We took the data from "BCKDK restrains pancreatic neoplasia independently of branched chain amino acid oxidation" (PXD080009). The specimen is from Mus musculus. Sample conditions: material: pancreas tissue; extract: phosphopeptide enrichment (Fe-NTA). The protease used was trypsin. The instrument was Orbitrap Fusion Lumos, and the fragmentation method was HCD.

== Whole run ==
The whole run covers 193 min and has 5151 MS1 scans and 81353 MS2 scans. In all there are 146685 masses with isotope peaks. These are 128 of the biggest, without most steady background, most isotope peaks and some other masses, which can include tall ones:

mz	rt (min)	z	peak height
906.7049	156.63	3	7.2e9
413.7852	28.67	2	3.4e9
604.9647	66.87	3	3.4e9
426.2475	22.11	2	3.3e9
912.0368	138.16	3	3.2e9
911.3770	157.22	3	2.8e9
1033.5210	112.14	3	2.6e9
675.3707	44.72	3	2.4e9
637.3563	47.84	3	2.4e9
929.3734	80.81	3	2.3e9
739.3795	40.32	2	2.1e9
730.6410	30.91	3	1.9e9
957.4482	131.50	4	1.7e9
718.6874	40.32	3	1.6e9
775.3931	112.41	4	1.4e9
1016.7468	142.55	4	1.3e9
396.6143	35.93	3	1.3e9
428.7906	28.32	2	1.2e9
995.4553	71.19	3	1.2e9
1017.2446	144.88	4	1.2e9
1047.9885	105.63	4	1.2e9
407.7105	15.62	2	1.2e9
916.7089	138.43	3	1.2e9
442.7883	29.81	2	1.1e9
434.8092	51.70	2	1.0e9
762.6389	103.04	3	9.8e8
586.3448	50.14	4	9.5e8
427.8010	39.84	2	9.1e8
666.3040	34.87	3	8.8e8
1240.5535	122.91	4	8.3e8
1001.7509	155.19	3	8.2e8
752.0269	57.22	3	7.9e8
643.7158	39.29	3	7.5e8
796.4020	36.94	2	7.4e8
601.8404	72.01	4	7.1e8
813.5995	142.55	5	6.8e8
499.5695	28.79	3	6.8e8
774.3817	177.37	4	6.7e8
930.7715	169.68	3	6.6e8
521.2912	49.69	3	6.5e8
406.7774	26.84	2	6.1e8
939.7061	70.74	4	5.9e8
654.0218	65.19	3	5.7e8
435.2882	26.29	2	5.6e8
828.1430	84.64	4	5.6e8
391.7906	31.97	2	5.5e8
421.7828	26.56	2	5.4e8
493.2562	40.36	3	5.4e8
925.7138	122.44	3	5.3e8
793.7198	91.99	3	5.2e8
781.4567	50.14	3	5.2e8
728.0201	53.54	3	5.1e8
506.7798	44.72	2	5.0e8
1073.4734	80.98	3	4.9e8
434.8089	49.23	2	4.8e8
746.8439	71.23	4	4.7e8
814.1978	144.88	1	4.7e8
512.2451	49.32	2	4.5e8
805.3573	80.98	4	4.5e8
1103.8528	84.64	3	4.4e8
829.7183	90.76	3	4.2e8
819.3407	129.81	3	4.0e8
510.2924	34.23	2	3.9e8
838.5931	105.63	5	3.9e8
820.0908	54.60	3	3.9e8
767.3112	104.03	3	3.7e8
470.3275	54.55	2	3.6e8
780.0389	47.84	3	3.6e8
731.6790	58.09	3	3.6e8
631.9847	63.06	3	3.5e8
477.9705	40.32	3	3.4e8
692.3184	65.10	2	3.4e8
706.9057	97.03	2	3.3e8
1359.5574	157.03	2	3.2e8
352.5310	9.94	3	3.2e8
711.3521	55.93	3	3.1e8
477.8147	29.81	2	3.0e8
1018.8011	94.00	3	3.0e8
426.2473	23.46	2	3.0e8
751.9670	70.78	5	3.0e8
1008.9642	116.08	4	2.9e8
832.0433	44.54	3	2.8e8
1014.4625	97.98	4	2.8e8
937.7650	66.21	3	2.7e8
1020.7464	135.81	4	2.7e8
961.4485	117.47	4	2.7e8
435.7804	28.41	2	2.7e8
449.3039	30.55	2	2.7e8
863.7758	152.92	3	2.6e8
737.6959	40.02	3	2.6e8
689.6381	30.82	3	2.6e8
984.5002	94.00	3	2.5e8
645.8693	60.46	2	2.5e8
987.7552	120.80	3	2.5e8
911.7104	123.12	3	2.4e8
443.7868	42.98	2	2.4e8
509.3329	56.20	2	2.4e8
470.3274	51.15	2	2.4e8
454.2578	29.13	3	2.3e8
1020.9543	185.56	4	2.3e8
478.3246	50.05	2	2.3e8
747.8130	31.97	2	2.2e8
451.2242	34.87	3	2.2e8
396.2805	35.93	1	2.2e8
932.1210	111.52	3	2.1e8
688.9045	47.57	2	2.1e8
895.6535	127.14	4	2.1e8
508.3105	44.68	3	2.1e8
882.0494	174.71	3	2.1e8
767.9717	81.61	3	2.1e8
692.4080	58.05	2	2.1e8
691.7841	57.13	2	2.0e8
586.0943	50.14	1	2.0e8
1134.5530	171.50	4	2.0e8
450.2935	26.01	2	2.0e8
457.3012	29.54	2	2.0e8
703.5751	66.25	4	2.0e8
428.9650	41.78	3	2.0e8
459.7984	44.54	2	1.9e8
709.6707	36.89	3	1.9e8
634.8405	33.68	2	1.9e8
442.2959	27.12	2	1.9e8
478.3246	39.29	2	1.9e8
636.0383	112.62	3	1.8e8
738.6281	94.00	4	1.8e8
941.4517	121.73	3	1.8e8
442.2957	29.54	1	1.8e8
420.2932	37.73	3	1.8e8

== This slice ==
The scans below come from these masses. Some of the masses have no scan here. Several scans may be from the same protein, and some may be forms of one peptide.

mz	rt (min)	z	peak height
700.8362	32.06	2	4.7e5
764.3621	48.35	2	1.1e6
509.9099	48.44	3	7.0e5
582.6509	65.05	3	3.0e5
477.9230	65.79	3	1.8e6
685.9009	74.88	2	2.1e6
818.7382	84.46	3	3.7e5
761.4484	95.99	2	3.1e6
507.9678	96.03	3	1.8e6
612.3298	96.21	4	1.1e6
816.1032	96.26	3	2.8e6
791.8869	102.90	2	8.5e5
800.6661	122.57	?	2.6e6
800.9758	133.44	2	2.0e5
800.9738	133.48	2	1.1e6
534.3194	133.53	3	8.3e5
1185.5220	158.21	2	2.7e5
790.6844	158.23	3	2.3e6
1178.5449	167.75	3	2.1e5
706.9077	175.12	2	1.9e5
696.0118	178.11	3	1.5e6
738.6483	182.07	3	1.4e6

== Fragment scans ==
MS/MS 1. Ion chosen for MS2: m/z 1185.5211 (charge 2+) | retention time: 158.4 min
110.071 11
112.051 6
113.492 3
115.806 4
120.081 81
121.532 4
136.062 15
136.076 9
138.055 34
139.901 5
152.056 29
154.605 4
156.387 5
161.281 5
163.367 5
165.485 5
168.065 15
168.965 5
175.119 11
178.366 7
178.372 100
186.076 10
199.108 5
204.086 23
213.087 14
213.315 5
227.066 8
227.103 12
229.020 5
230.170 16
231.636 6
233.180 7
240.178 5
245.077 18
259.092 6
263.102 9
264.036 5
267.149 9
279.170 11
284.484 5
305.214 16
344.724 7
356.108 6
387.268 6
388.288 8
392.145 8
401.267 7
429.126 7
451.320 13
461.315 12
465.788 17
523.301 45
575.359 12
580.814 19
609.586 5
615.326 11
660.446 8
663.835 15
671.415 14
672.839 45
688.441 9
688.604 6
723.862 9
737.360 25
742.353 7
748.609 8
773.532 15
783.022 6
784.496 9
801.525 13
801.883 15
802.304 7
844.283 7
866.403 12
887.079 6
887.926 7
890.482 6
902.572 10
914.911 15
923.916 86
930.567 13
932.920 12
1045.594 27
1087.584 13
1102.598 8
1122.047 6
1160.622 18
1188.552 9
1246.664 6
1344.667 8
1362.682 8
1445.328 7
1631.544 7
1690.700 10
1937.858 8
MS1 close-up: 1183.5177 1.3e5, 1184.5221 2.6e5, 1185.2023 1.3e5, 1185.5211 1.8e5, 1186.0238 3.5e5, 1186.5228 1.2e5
Top candidate: (tmtpro)-RNLLEDDS(ph)DEEEDFFL
Confidence: 99%
Next best: none close
From: Vesicle-associated membrane protein 4 (Vamp4, O70480)
Fragment assignments: 120.081 (Imm-F); 279.170 (y2+); 305.214 (intact tag); 392.145 (int. EDF); 461.315 (b1+); 575.359 (b2+); 615.326 (b8-H3PO4++); 660.446 (a3+); 671.415 (b3-NH3+); 672.839 (b9-H3PO4++); 688.441 (b3+); 737.360 (b10-H3PO4++); 773.532 (a4+); 784.496 (b4-NH3+); 801.525 (b4+); 801.883 (b11-H3PO4++); 866.403 (b12-H3PO4++); 902.572 (a5+); 923.916 (b13-H3PO4++); 930.567 (b5+); 1045.594 (b6+); 1160.622 (b7+); 1344.667 (b9-H3PO4+)

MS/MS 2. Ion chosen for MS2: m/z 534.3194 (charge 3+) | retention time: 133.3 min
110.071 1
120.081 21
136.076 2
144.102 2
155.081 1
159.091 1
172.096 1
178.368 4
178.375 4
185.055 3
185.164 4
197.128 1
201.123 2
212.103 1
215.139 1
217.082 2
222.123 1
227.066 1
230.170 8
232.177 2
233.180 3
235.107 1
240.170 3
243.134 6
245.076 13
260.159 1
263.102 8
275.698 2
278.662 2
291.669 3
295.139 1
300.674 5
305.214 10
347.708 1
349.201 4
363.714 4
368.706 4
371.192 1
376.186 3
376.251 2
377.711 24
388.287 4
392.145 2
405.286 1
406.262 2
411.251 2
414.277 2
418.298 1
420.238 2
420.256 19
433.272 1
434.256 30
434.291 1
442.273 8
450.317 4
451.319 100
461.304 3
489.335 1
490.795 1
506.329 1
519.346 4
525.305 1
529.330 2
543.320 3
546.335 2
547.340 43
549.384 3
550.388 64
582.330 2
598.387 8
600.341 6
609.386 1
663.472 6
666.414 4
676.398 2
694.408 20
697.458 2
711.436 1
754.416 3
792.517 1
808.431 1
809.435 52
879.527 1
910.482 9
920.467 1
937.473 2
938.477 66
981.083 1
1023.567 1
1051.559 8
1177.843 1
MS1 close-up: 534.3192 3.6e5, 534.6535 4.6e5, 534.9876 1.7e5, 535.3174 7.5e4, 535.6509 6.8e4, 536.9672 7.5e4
Top candidate: (tmtpro)-ELFDELVK(tmtpro)
Confidence: 99%
Next best: none close
From: Adenosine kinase (Adk, P55264)
Fragment assignments: 120.081 (Imm-F); 215.139 (int. EL-CO); 217.082 (int. DE-CO); 227.066 (int. DE-H2O); 235.107 (int. FD-CO); 243.134 (int. EL); 245.076 (int. DE); 263.102 (int. FD); 275.698 (y2++); 305.214 (intact tag); 376.186 (int. LFD); 392.145 (int. FDE); 406.262 (a1+); 434.256 (b1+); 434.291 (y1-NH3+); 451.319 (y1+); 519.346 (a2+); 529.330 (b2-H2O+); 547.340 (b2+); 550.388 (y2+); 663.472 (y3+); 666.414 (a3+); 676.398 (b3-H2O+); 694.408 (b3+); 792.517 (y4+); 809.435 (b4+); 910.482 (a5+); 920.467 (b5-H2O+); 938.477 (b5+); 1023.567 (a6+); 1051.559 (b6+)

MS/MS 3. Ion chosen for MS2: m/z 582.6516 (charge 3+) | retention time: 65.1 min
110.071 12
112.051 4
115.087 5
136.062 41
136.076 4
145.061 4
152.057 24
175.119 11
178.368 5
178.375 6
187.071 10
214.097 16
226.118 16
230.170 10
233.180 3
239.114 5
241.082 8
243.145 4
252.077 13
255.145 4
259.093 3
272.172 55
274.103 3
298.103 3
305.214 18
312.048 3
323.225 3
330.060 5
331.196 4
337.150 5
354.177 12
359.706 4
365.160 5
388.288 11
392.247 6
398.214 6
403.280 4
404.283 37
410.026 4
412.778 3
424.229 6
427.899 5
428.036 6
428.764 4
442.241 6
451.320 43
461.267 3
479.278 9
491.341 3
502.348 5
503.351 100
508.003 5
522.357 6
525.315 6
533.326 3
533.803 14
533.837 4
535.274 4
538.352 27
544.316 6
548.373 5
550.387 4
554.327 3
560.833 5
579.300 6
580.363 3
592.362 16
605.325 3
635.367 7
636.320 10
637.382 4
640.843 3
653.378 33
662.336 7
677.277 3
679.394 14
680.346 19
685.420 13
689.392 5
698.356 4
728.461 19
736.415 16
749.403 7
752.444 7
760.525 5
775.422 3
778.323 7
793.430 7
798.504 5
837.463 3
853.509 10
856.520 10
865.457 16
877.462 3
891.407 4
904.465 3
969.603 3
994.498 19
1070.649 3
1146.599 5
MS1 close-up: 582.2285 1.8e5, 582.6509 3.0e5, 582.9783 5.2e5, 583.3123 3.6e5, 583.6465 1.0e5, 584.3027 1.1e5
Top candidate: (tmtpro)-SSLSGEEVDSK(tmtpro)
Confidence: 99%
Next best: none close
From: Cysteine--tRNA ligase, cytoplasmic (Cars1, Q9ER72)
Fragment assignments: 274.103 (int. SGE); 305.214 (intact tag); 392.247 (b1+); 451.320 (y1+); 461.267 (b2-H2O+); 479.278 (b2+); 538.352 (y2+); 592.362 (b3+); 635.367 (y3-H2O+); 653.378 (y3+); 679.394 (b4+); 736.415 (b5+); 752.444 (y4+); 837.463 (a6+); 865.457 (b6+); 994.498 (b7+)

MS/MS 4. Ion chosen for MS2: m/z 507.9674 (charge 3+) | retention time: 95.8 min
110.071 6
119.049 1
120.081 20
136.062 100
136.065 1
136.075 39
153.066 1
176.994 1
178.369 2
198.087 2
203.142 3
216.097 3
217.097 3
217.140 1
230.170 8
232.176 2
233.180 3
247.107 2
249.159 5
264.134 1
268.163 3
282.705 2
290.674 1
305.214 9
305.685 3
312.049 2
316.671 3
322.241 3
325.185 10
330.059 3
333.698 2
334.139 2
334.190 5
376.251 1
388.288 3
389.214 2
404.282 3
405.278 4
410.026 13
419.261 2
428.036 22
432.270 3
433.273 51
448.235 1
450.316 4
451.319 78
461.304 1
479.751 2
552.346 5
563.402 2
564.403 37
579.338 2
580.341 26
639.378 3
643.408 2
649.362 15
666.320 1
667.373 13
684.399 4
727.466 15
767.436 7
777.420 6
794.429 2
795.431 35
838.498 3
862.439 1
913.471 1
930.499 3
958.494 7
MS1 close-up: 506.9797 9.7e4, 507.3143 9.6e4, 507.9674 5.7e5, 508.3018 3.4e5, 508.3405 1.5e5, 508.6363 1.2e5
Top candidate: (tmtpro)-QFSQYIK(tmtpro)
Confidence: 99%
Next best: none close
From: Large ribosomal subunit protein uL18 (Rpl5, P47962)
Fragment assignments: 120.081 (Imm-F); 136.075 (Imm-Y); 198.087 (int. SQ-H2O); 216.097 (int. SQ); 282.705 (y2++); 305.214 (intact tag); 405.278 (a1+); 433.273 (b1+); 451.319 (y1+); 552.346 (a2+); 564.403 (y2+); 580.341 (b2+); 639.378 (a3+); 649.362 (b3-H2O+); 667.373 (b3+); 727.466 (y3+); 767.436 (a4+); 777.420 (b4-H2O+); 795.431 (b4+); 838.498 (y4-NH3+); 930.499 (a5+); 958.494 (b5+)

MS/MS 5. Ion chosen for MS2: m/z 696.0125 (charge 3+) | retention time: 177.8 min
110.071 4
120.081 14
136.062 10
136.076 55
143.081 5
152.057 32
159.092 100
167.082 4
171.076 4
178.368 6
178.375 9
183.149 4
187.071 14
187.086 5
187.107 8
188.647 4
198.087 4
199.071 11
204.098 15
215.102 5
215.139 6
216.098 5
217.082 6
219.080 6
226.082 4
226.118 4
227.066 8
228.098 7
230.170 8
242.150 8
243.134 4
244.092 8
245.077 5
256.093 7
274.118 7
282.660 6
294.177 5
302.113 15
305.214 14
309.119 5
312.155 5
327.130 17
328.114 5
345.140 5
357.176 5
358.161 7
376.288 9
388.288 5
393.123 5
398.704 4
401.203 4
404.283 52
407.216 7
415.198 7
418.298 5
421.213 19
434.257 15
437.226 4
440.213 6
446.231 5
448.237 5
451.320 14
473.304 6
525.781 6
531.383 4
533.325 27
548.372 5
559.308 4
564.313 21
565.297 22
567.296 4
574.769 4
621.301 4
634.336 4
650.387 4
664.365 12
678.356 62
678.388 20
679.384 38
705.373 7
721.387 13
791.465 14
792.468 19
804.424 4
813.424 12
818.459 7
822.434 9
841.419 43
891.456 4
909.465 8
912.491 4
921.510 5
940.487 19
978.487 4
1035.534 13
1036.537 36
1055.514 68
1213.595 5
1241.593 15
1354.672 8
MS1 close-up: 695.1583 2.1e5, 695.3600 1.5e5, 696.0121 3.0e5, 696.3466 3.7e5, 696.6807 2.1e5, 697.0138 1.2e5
Top candidate: (tmtpro)-VC(cam)NYVDWIQDTIAAN
Confidence: 99%
Next best: none close
From: Trypsin-5 (Try5, Q9QUK9)
Fragment assignments: 136.076 (Imm-Y); 159.092 (Imm-W); 187.071 (y2-NH3+); 204.098 (y2+); 305.214 (intact tag); 327.130 (int. QDT-H2O); 345.140 (int. QDT); 357.176 (int. IQD); 376.288 (a1+); 401.203 (int. DTIA); 404.283 (b1+); 415.198 (int. DWI); 564.313 (b2+); 678.356 (b3+); 813.424 (a4+); 841.419 (b4+); 912.491 (a5+); 940.487 (b5+); 1055.514 (b6+); 1213.595 (a7+); 1241.593 (b7+); 1354.672 (b8+)

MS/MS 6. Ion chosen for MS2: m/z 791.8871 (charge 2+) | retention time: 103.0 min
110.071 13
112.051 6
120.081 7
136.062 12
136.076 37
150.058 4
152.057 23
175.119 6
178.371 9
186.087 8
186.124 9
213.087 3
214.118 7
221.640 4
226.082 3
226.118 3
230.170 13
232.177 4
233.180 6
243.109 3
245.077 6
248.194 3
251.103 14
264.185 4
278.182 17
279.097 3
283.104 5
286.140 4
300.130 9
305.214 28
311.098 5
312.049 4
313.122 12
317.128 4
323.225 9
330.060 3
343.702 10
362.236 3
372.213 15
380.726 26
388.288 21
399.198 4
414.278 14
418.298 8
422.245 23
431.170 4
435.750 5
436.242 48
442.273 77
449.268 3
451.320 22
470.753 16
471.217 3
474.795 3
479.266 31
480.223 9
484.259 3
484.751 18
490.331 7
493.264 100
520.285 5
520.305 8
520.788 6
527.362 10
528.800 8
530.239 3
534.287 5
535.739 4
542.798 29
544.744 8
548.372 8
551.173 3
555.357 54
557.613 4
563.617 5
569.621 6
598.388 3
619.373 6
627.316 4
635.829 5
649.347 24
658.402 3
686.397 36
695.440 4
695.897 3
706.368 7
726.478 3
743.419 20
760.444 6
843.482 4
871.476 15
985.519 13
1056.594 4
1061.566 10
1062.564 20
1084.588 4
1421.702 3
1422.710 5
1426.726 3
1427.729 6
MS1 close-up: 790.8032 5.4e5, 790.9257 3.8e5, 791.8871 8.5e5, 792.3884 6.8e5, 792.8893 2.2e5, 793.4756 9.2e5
Top candidate: (tmtpro)-HIMGQNVADYM
Confidence: 99%
Next best: none close
From: Large ribosomal subunit protein uL18 (Rpl5, P47962)
Fragment assignments: 110.071 (Imm-H); 136.076 (Imm-Y); 150.058 (y1+); 186.087 (int. GQ); 186.124 (int. NV-CO); 214.118 (int. NV); 243.109 (int. QN); 251.103 (int. DY-CO); 279.097 (int. DY); 286.140 (int. VAD); 300.130 (int. GQN); 305.214 (intact tag); 313.122 (y2+); 317.128 (int. MGQ); 399.198 (int. GQNV); 414.278 (a1+); 431.170 (int. MGQN); 436.242 (b5++); 442.273 (b1+); 484.259 (b6-H2O++); 484.751 (b6-NH3++); 493.264 (b6++); 527.362 (a2+); 534.287 (b7-NH3++); 542.798 (b7++); 555.357 (b2+); 627.316 (b9-NH3++); 635.829 (b9++); 658.402 (a3+); 686.397 (b3+); 743.419 (b4+); 843.482 (a5+); 871.476 (b5+); 985.519 (b6+); 1056.594 (a7+); 1084.588 (b7+)

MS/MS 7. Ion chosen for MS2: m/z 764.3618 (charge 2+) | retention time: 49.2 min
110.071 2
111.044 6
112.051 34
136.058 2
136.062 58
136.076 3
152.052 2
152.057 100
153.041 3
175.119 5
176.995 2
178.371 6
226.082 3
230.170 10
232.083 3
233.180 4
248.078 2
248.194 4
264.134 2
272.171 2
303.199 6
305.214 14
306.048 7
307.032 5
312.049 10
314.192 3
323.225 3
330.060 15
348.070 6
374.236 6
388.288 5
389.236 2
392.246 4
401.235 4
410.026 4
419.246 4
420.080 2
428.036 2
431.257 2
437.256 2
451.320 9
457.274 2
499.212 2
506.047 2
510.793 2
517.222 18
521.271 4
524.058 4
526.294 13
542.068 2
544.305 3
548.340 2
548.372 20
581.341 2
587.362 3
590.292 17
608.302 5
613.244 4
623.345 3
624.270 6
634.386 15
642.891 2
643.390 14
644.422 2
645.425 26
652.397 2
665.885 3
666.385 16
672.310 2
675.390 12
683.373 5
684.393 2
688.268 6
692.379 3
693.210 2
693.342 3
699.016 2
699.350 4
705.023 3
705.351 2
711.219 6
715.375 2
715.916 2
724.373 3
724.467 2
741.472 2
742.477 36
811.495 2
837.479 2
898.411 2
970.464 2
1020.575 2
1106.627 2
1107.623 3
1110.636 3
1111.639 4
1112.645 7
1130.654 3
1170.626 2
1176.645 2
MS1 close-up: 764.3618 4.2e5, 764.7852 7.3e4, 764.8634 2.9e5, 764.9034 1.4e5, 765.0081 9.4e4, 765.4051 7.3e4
Top candidate: (tmtpro)-S(ph)M(ox)S(ph)PPPK(tmtpro)
Confidence: 99%
Next best: none close
From: Serine/arginine-rich splicing factor 6 (Srsf6, Q3TWW8)
Fragment assignments: 305.214 (intact tag); 451.320 (y1+); 521.271 (b2-H3PO4+); 548.372 (y2+); 645.425 (y3+); 688.268 (b3-H3PO4+); 715.375 (prec-H3PO4++); 724.467 (y4-H2O+); 742.477 (y4+); 811.495 (y5-H3PO4+)

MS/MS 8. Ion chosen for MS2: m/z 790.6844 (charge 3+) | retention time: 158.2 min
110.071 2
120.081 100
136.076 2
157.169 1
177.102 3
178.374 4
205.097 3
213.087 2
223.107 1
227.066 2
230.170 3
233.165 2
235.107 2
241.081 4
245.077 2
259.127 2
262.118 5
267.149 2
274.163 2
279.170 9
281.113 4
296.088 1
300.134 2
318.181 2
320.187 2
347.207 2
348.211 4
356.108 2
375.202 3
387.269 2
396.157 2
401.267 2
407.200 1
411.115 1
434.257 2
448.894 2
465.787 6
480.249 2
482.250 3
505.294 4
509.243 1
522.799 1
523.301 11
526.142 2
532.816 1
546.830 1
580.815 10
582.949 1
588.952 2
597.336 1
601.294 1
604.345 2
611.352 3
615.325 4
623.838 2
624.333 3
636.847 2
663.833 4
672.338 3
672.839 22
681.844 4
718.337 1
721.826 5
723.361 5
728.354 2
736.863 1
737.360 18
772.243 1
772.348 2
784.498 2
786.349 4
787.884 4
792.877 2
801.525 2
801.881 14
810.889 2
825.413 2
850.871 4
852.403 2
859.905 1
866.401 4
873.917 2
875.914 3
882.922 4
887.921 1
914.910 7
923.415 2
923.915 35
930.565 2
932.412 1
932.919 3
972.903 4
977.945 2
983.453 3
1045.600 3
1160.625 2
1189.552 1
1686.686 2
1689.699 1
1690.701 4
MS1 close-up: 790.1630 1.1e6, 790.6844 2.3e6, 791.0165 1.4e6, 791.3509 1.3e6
Same neutral mass as scan 1, at another charge and at about the same time. Shared peaks include that scan's b4+, b5+, b6+, b7+ and y2+.
Top candidate: (tmtpro)-RNLLEDDS(ph)DEEEDFFL
Confidence: 99%
Next best: none close
From: Vesicle-associated membrane protein 4 (Vamp4, O70480)
Fragment assignments: 120.081 (Imm-F); 227.066 (int. ED-H2O); 245.077 (int. ED); 279.170 (y2+); 401.267 (b4++); 465.787 (b5++); 523.301 (b6++); 580.815 (b7++); 615.325 (b8-H3PO4++); 672.839 (b9-H3PO4++); 721.826 (b9++); 737.360 (b10-H3PO4++); 784.498 (b4-NH3+); 786.349 (b10++); 801.525 (b4+); 801.881 (b11-H3PO4++); 850.871 (b11++); 866.401 (b12-H3PO4++); 923.915 (b13-H3PO4++); 930.565 (b5+); 972.903 (b13++); 1045.600 (b6+); 1160.625 (b7+)

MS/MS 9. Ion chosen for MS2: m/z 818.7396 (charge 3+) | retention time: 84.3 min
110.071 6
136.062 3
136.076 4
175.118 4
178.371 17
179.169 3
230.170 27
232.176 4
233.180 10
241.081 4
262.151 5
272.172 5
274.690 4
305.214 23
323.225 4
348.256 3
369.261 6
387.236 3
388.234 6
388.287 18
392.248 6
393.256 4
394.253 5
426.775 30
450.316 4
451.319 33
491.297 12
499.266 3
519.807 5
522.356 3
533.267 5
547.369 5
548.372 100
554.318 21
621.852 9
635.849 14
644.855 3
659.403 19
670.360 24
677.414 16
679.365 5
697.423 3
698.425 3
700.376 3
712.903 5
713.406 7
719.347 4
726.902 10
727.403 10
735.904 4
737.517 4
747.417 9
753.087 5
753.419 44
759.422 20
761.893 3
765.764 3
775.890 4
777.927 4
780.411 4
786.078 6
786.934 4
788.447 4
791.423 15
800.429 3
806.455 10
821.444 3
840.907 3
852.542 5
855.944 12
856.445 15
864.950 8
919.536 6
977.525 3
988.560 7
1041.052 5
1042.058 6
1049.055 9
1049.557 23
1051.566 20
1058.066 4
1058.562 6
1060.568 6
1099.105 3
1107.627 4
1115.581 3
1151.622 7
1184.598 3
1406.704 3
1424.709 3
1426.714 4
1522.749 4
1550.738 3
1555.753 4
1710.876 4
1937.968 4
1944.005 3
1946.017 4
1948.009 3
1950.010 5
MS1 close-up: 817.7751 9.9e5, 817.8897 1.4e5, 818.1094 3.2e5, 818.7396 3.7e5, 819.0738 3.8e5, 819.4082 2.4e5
Top candidate: (tmtpro)-K(tmtpro)DEGS(ph)YS(ph)LEEPK(tmtpro)
Confidence: 99%
Next best: none close
From: Syndecan-1 (Sdc1, P18828)
Fragment assignments: 136.076 (Imm-Y); 274.690 (y2++); 305.214 (intact tag); 369.261 (b1++); 426.775 (b2++); 451.319 (y1+); 491.297 (b3++); 519.807 (b4++); 548.372 (y2+); 554.318 (b5-H3PO4++); 635.849 (b6-H3PO4++); 659.403 (y3-H2O+); 677.414 (y3+); 719.347 (b7-H3PO4++); 737.517 (b1+); 775.890 (b8-H3PO4++); 786.078 (prec-H3PO4+++); 788.447 (y4-H2O+); 806.455 (y4+); 852.542 (b2+); 919.536 (y5+); 988.560 (y6-H3PO4+); 1107.627 (b5-H3PO4+); 1151.622 (y7-H3PO4+)

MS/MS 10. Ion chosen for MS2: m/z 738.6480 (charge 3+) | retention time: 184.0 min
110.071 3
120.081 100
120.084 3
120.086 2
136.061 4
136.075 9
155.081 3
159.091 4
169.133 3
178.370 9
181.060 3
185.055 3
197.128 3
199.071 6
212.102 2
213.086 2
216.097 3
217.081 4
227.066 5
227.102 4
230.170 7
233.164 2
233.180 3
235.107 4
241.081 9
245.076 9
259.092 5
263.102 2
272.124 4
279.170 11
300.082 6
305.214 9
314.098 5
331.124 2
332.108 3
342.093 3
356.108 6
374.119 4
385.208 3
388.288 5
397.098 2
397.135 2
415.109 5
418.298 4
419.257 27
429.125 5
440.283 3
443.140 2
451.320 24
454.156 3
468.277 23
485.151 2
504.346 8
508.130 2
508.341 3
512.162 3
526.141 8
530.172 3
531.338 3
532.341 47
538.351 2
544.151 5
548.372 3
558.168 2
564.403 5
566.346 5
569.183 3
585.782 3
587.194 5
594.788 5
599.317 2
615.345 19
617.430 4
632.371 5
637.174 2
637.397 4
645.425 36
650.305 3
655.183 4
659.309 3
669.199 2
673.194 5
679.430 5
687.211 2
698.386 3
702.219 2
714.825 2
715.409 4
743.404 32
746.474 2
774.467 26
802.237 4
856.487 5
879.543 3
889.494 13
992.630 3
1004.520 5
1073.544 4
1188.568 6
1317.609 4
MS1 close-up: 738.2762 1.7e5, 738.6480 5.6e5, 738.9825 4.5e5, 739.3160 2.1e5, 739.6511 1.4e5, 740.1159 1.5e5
Relative to scan 1, the neutral mass is about 156.11 Da lighter. The peaks in common include that scan's y2+. Moved by the same mass: that scan's b2+ to 419.257 (b1+ here), b3+ to 532.341 (b2+ here), b4+ to 645.425 (b3+ here), b5+ to 774.467 (b4+ here), b6+ to 889.494 (b5+ here).
Top candidate: (tmtpro)-NLLEDDS(ph)DEEEDFFL
Confidence: 99%
Next best: none close
From: Vesicle-associated membrane protein 4 (Vamp4, O70480)
Fragment assignments: 120.081 (Imm-F); 217.081 (int. ED-CO); 227.066 (int. ED-H2O); 235.107 (int. DF-CO); 241.081 (int. EE-H2O); 245.076 (int. ED); 259.092 (int. EE); 263.102 (int. DF); 279.170 (y2+); 305.214 (intact tag); 356.108 (int. DEE-H2O); 374.119 (int. DEE); 419.257 (b1+); 504.346 (a2+); 532.341 (b2+); 617.430 (a3+); 645.425 (b3+); 746.474 (a4+); 774.467 (b4+); 889.494 (b5+); 1004.520 (b6+); 1073.544 (b7-H3PO4+); 1188.568 (b8-H3PO4+); 1317.609 (b9-H3PO4+)

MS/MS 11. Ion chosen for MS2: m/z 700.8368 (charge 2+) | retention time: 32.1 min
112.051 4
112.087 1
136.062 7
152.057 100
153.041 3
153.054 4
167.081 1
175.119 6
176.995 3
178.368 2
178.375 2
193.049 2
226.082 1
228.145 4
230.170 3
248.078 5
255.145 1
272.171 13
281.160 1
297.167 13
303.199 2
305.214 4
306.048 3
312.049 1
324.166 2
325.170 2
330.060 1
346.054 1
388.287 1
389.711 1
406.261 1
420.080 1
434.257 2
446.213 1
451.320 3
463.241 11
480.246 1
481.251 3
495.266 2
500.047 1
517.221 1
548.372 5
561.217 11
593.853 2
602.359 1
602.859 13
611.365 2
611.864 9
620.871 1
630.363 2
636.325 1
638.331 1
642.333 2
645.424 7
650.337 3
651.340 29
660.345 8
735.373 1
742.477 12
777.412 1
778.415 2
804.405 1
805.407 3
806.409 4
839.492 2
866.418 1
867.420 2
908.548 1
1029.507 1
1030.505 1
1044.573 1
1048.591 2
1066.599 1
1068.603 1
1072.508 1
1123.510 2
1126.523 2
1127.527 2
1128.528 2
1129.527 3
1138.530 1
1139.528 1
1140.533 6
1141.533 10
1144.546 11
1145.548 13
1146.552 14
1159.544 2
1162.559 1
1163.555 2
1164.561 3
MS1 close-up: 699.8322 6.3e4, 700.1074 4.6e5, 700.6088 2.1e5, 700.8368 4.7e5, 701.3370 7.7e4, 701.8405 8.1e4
Top candidate: not identified

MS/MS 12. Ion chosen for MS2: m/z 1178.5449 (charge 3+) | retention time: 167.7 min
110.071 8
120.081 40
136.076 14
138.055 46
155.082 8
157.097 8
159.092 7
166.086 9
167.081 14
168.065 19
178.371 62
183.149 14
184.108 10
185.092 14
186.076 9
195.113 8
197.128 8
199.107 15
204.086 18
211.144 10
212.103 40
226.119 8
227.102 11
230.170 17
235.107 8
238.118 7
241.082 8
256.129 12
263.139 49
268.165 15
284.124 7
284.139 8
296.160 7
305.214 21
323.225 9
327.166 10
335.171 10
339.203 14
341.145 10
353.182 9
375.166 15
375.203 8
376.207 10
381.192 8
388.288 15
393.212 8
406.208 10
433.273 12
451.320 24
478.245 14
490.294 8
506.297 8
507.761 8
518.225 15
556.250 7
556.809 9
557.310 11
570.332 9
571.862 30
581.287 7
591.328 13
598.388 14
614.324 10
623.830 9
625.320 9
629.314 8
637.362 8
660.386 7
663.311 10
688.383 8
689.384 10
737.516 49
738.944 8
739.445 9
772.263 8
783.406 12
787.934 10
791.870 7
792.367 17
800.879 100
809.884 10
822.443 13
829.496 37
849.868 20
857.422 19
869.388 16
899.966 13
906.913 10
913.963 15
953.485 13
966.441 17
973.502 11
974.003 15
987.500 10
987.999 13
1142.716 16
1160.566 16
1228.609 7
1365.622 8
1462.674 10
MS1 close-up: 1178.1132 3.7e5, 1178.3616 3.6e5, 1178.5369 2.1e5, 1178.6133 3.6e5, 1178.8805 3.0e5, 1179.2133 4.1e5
Top candidate: no confident match

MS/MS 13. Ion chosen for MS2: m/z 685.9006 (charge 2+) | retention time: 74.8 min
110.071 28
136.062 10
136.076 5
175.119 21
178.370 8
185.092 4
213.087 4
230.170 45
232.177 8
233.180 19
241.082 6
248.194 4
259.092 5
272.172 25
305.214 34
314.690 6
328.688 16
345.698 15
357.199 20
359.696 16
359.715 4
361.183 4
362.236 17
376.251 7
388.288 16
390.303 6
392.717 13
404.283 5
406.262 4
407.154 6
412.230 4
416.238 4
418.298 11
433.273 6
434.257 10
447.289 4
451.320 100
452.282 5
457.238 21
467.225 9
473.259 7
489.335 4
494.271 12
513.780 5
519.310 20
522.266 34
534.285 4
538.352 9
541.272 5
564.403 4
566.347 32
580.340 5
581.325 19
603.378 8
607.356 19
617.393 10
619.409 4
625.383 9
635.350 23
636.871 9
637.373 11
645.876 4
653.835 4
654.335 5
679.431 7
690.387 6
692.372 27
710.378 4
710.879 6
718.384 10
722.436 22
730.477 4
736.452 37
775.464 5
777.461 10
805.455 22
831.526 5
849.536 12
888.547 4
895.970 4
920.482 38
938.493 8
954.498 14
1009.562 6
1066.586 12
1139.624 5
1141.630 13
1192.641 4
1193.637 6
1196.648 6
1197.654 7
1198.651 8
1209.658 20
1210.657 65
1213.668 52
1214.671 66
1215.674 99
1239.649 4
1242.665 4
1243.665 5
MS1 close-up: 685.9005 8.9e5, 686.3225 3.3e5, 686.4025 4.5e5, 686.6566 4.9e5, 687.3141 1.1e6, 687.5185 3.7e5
Top candidate: (tmtpro)-GC(cam)IGIDK(tmtpro)
Confidence: 50%
Next best: (tmtpro)-GC(cam)LGLDK(tmtpro), 50%
From: Adenosine kinase (Adk, P55264) (or a close relative)
Fragment assignments (best match): 305.214 (intact tag); 362.236 (b1+); 451.320 (y1+); 494.271 (a2+); 522.266 (b2+); 566.347 (y2+); 607.356 (a3+); 635.350 (b3+); 679.431 (y3+); 692.372 (b4+); 736.452 (y4+); 777.461 (a5+); 805.455 (b5+); 831.526 (y5-H2O+); 849.536 (y5+); 920.482 (b6+); 1009.562 (y6+)

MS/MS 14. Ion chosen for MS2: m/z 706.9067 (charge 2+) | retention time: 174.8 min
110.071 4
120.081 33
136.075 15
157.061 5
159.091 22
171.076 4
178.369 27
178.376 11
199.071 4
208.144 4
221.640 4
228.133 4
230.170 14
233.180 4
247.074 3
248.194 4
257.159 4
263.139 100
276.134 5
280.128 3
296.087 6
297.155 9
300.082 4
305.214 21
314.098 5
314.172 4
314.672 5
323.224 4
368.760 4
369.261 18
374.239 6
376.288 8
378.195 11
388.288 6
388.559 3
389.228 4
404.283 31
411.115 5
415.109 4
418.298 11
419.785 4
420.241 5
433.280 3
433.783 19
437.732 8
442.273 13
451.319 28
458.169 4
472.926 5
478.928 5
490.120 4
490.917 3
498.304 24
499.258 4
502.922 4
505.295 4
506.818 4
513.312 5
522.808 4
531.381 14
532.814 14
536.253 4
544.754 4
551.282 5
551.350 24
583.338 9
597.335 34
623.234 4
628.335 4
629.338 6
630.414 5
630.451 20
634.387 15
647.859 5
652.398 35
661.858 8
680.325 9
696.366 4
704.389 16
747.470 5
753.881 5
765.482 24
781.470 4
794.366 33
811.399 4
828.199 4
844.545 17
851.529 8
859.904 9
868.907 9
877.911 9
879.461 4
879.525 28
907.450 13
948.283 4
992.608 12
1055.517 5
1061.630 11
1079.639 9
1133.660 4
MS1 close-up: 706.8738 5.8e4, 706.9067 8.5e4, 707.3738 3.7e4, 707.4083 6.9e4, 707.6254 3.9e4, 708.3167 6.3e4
Top candidate: (tmtpro)-VFTLNLSAPF
Confidence: 99%
Next best: none close
From: Adenosine kinase (Adk, P55264)
Fragment assignments: 120.081 (Imm-F); 263.139 (y2+); 305.214 (intact tag); 376.288 (a1+); 404.283 (b1+); 551.350 (b2+); 634.387 (b3-H2O+); 652.398 (b3+); 747.470 (b4-H2O+); 765.482 (b4+); 851.529 (a5+); 879.525 (b5+); 992.608 (b6+); 1061.630 (b7-H2O+); 1079.639 (b7+); 1133.660 (b8-NH3+)

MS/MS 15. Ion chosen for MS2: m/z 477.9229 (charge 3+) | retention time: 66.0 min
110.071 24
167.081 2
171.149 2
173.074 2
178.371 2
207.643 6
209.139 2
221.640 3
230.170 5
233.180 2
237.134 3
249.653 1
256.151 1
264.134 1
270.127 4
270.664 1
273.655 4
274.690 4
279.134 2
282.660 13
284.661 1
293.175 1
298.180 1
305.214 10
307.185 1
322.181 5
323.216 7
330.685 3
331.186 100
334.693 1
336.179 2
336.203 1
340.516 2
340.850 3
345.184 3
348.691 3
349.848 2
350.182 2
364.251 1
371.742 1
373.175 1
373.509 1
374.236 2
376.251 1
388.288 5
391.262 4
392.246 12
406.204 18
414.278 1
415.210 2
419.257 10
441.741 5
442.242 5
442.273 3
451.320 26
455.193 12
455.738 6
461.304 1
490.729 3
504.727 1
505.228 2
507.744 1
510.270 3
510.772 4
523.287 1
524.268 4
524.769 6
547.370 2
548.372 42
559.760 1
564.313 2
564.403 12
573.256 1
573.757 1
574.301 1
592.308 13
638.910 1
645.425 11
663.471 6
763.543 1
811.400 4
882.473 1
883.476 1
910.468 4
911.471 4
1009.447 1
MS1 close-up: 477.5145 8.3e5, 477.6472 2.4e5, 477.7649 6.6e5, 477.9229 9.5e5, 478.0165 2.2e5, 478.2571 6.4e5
Compared with scan 7, this peptide measures about 95.96 Da lighter. Shared peaks include that scan's y1+, y2+ and y3+.
Top candidate: (tmtpro)-SMS(ph)PPPK(tmtpro)
Confidence: 99%
Next best: none close
From: Serine/arginine-rich splicing factor 6 (Srsf6, Q3TWW8)
Fragment assignments: 274.690 (y2++); 305.214 (intact tag); 323.216 (y3++); 364.251 (a1+); 371.742 (y4++); 392.246 (b1+); 451.320 (y1+); 523.287 (b2+); 548.372 (y2+); 592.308 (b3-H3PO4+); 645.425 (y3+)

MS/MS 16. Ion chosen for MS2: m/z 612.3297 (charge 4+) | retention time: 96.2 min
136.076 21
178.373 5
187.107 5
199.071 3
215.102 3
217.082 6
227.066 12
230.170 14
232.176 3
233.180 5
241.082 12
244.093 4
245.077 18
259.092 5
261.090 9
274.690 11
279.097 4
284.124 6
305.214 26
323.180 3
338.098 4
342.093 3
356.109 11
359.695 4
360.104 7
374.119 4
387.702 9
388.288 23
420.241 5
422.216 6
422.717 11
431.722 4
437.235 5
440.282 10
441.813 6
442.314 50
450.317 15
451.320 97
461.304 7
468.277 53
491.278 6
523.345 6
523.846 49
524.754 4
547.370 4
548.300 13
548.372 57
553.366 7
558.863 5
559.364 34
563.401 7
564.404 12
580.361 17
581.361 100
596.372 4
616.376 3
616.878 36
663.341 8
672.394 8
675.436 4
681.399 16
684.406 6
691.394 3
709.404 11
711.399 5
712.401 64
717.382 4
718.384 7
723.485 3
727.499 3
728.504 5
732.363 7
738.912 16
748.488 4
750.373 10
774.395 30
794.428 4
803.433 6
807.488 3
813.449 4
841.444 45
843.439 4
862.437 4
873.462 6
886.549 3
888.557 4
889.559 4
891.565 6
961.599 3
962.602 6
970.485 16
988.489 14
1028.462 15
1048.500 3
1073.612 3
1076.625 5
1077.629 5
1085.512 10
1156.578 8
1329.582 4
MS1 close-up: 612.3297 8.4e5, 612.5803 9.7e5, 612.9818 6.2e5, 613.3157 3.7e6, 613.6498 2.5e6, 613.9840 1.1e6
Top candidate: (tmtpro)-YLMEEDEDAYK(tmtpro)K(tmtpro)
Confidence: 99%
Next best: none close
From: Large ribosomal subunit protein uL18 (Rpl5, P47962)
Fragment assignments: 136.076 (Imm-Y); 217.082 (int. ED-CO); 227.066 (int. ED-H2O); 241.082 (int. EE-H2O); 245.077 (int. ED); 259.092 (int. EE); 261.090 (int. ME); 305.214 (intact tag); 342.093 (int. DED-H2O); 356.109 (int. EED-H2O); 360.104 (int. DED); 374.119 (int. EED); 440.282 (a1+); 442.314 (y2++); 451.320 (y1+); 468.277 (b1+); 523.846 (y3++); 553.366 (a2+); 559.364 (y4++); 581.361 (b2+); 596.372 (int. YK(tmtpro)); 616.878 (y5++); 672.394 (y6-H2O++); 681.399 (y6++); 684.406 (a3+); 712.401 (b3+); 738.912 (y7++); 794.428 (y8-H2O++); 803.433 (y8++); 813.449 (a4+); 841.444 (b4+); 970.485 (b5+); 1085.512 (b6+); 1329.582 (b8+)

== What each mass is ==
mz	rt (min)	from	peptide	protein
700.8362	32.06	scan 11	no label	-
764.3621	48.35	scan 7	(tmtpro)-S(ph)M(ox)S(ph)PPPK(tmtpro)	Srsf6
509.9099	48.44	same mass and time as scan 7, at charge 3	(tmtpro)-S(ph)M(ox)S(ph)PPPK(tmtpro)	Srsf6
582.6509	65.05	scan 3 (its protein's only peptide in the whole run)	(tmtpro)-SSLSGEEVDSK(tmtpro)	Cars1 (rests on one peptide)
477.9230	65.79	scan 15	(tmtpro)-SMS(ph)PPPK(tmtpro)	Srsf6
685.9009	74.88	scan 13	(tmtpro)-GC(cam)IGIDK(tmtpro) (I or L uncertain)	Adk (or a close relative)
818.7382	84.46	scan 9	(tmtpro)-K(tmtpro)DEGS(ph)YS(ph)LEEPK(tmtpro)	Sdc1
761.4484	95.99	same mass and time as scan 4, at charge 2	(tmtpro)-QFSQYIK(tmtpro)	Rpl5
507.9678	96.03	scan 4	(tmtpro)-QFSQYIK(tmtpro)	Rpl5
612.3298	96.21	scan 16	(tmtpro)-YLMEEDEDAYK(tmtpro)K(tmtpro)	Rpl5
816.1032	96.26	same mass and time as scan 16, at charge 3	(tmtpro)-YLMEEDEDAYK(tmtpro)K(tmtpro)	Rpl5
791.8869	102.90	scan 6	(tmtpro)-HIMGQNVADYM	Rpl5
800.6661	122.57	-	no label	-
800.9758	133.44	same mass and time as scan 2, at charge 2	(tmtpro)-ELFDELVK(tmtpro)	Adk
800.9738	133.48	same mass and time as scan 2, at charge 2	(tmtpro)-ELFDELVK(tmtpro)	Adk
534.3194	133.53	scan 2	(tmtpro)-ELFDELVK(tmtpro)	Adk
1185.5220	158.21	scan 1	(tmtpro)-RNLLEDDS(ph)DEEEDFFL	Vamp4
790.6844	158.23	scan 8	(tmtpro)-RNLLEDDS(ph)DEEEDFFL	Vamp4
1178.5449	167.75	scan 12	no label	-
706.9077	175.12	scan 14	(tmtpro)-VFTLNLSAPF	Adk
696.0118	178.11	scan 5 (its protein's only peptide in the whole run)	(tmtpro)-VC(cam)NYVDWIQDTIAAN	Try5 (rests on one peptide)
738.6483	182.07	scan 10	(tmtpro)-NLLEDDS(ph)DEEEDFFL	Vamp4

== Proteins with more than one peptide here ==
- Scans 1, 8 and 10: 2 peptides of Vesicle-associated membrane protein 4 (Vamp4, O70480). These scans cover residues 23-38 of its 141 residues.
- Scans 2, 13 and 14: 3 peptides of Adenosine kinase (Adk, P55264). These scans cover residues 63-70, 104-110 and 208-217 of its 361 residues. 1 of the peptides could also come from a close relative.
- Scans 4, 6 and 16: 3 peptides of Large ribosomal subunit protein uL18 (Rpl5, P47962). These scans cover residues 198-208 and 210-228 of its 297 residues.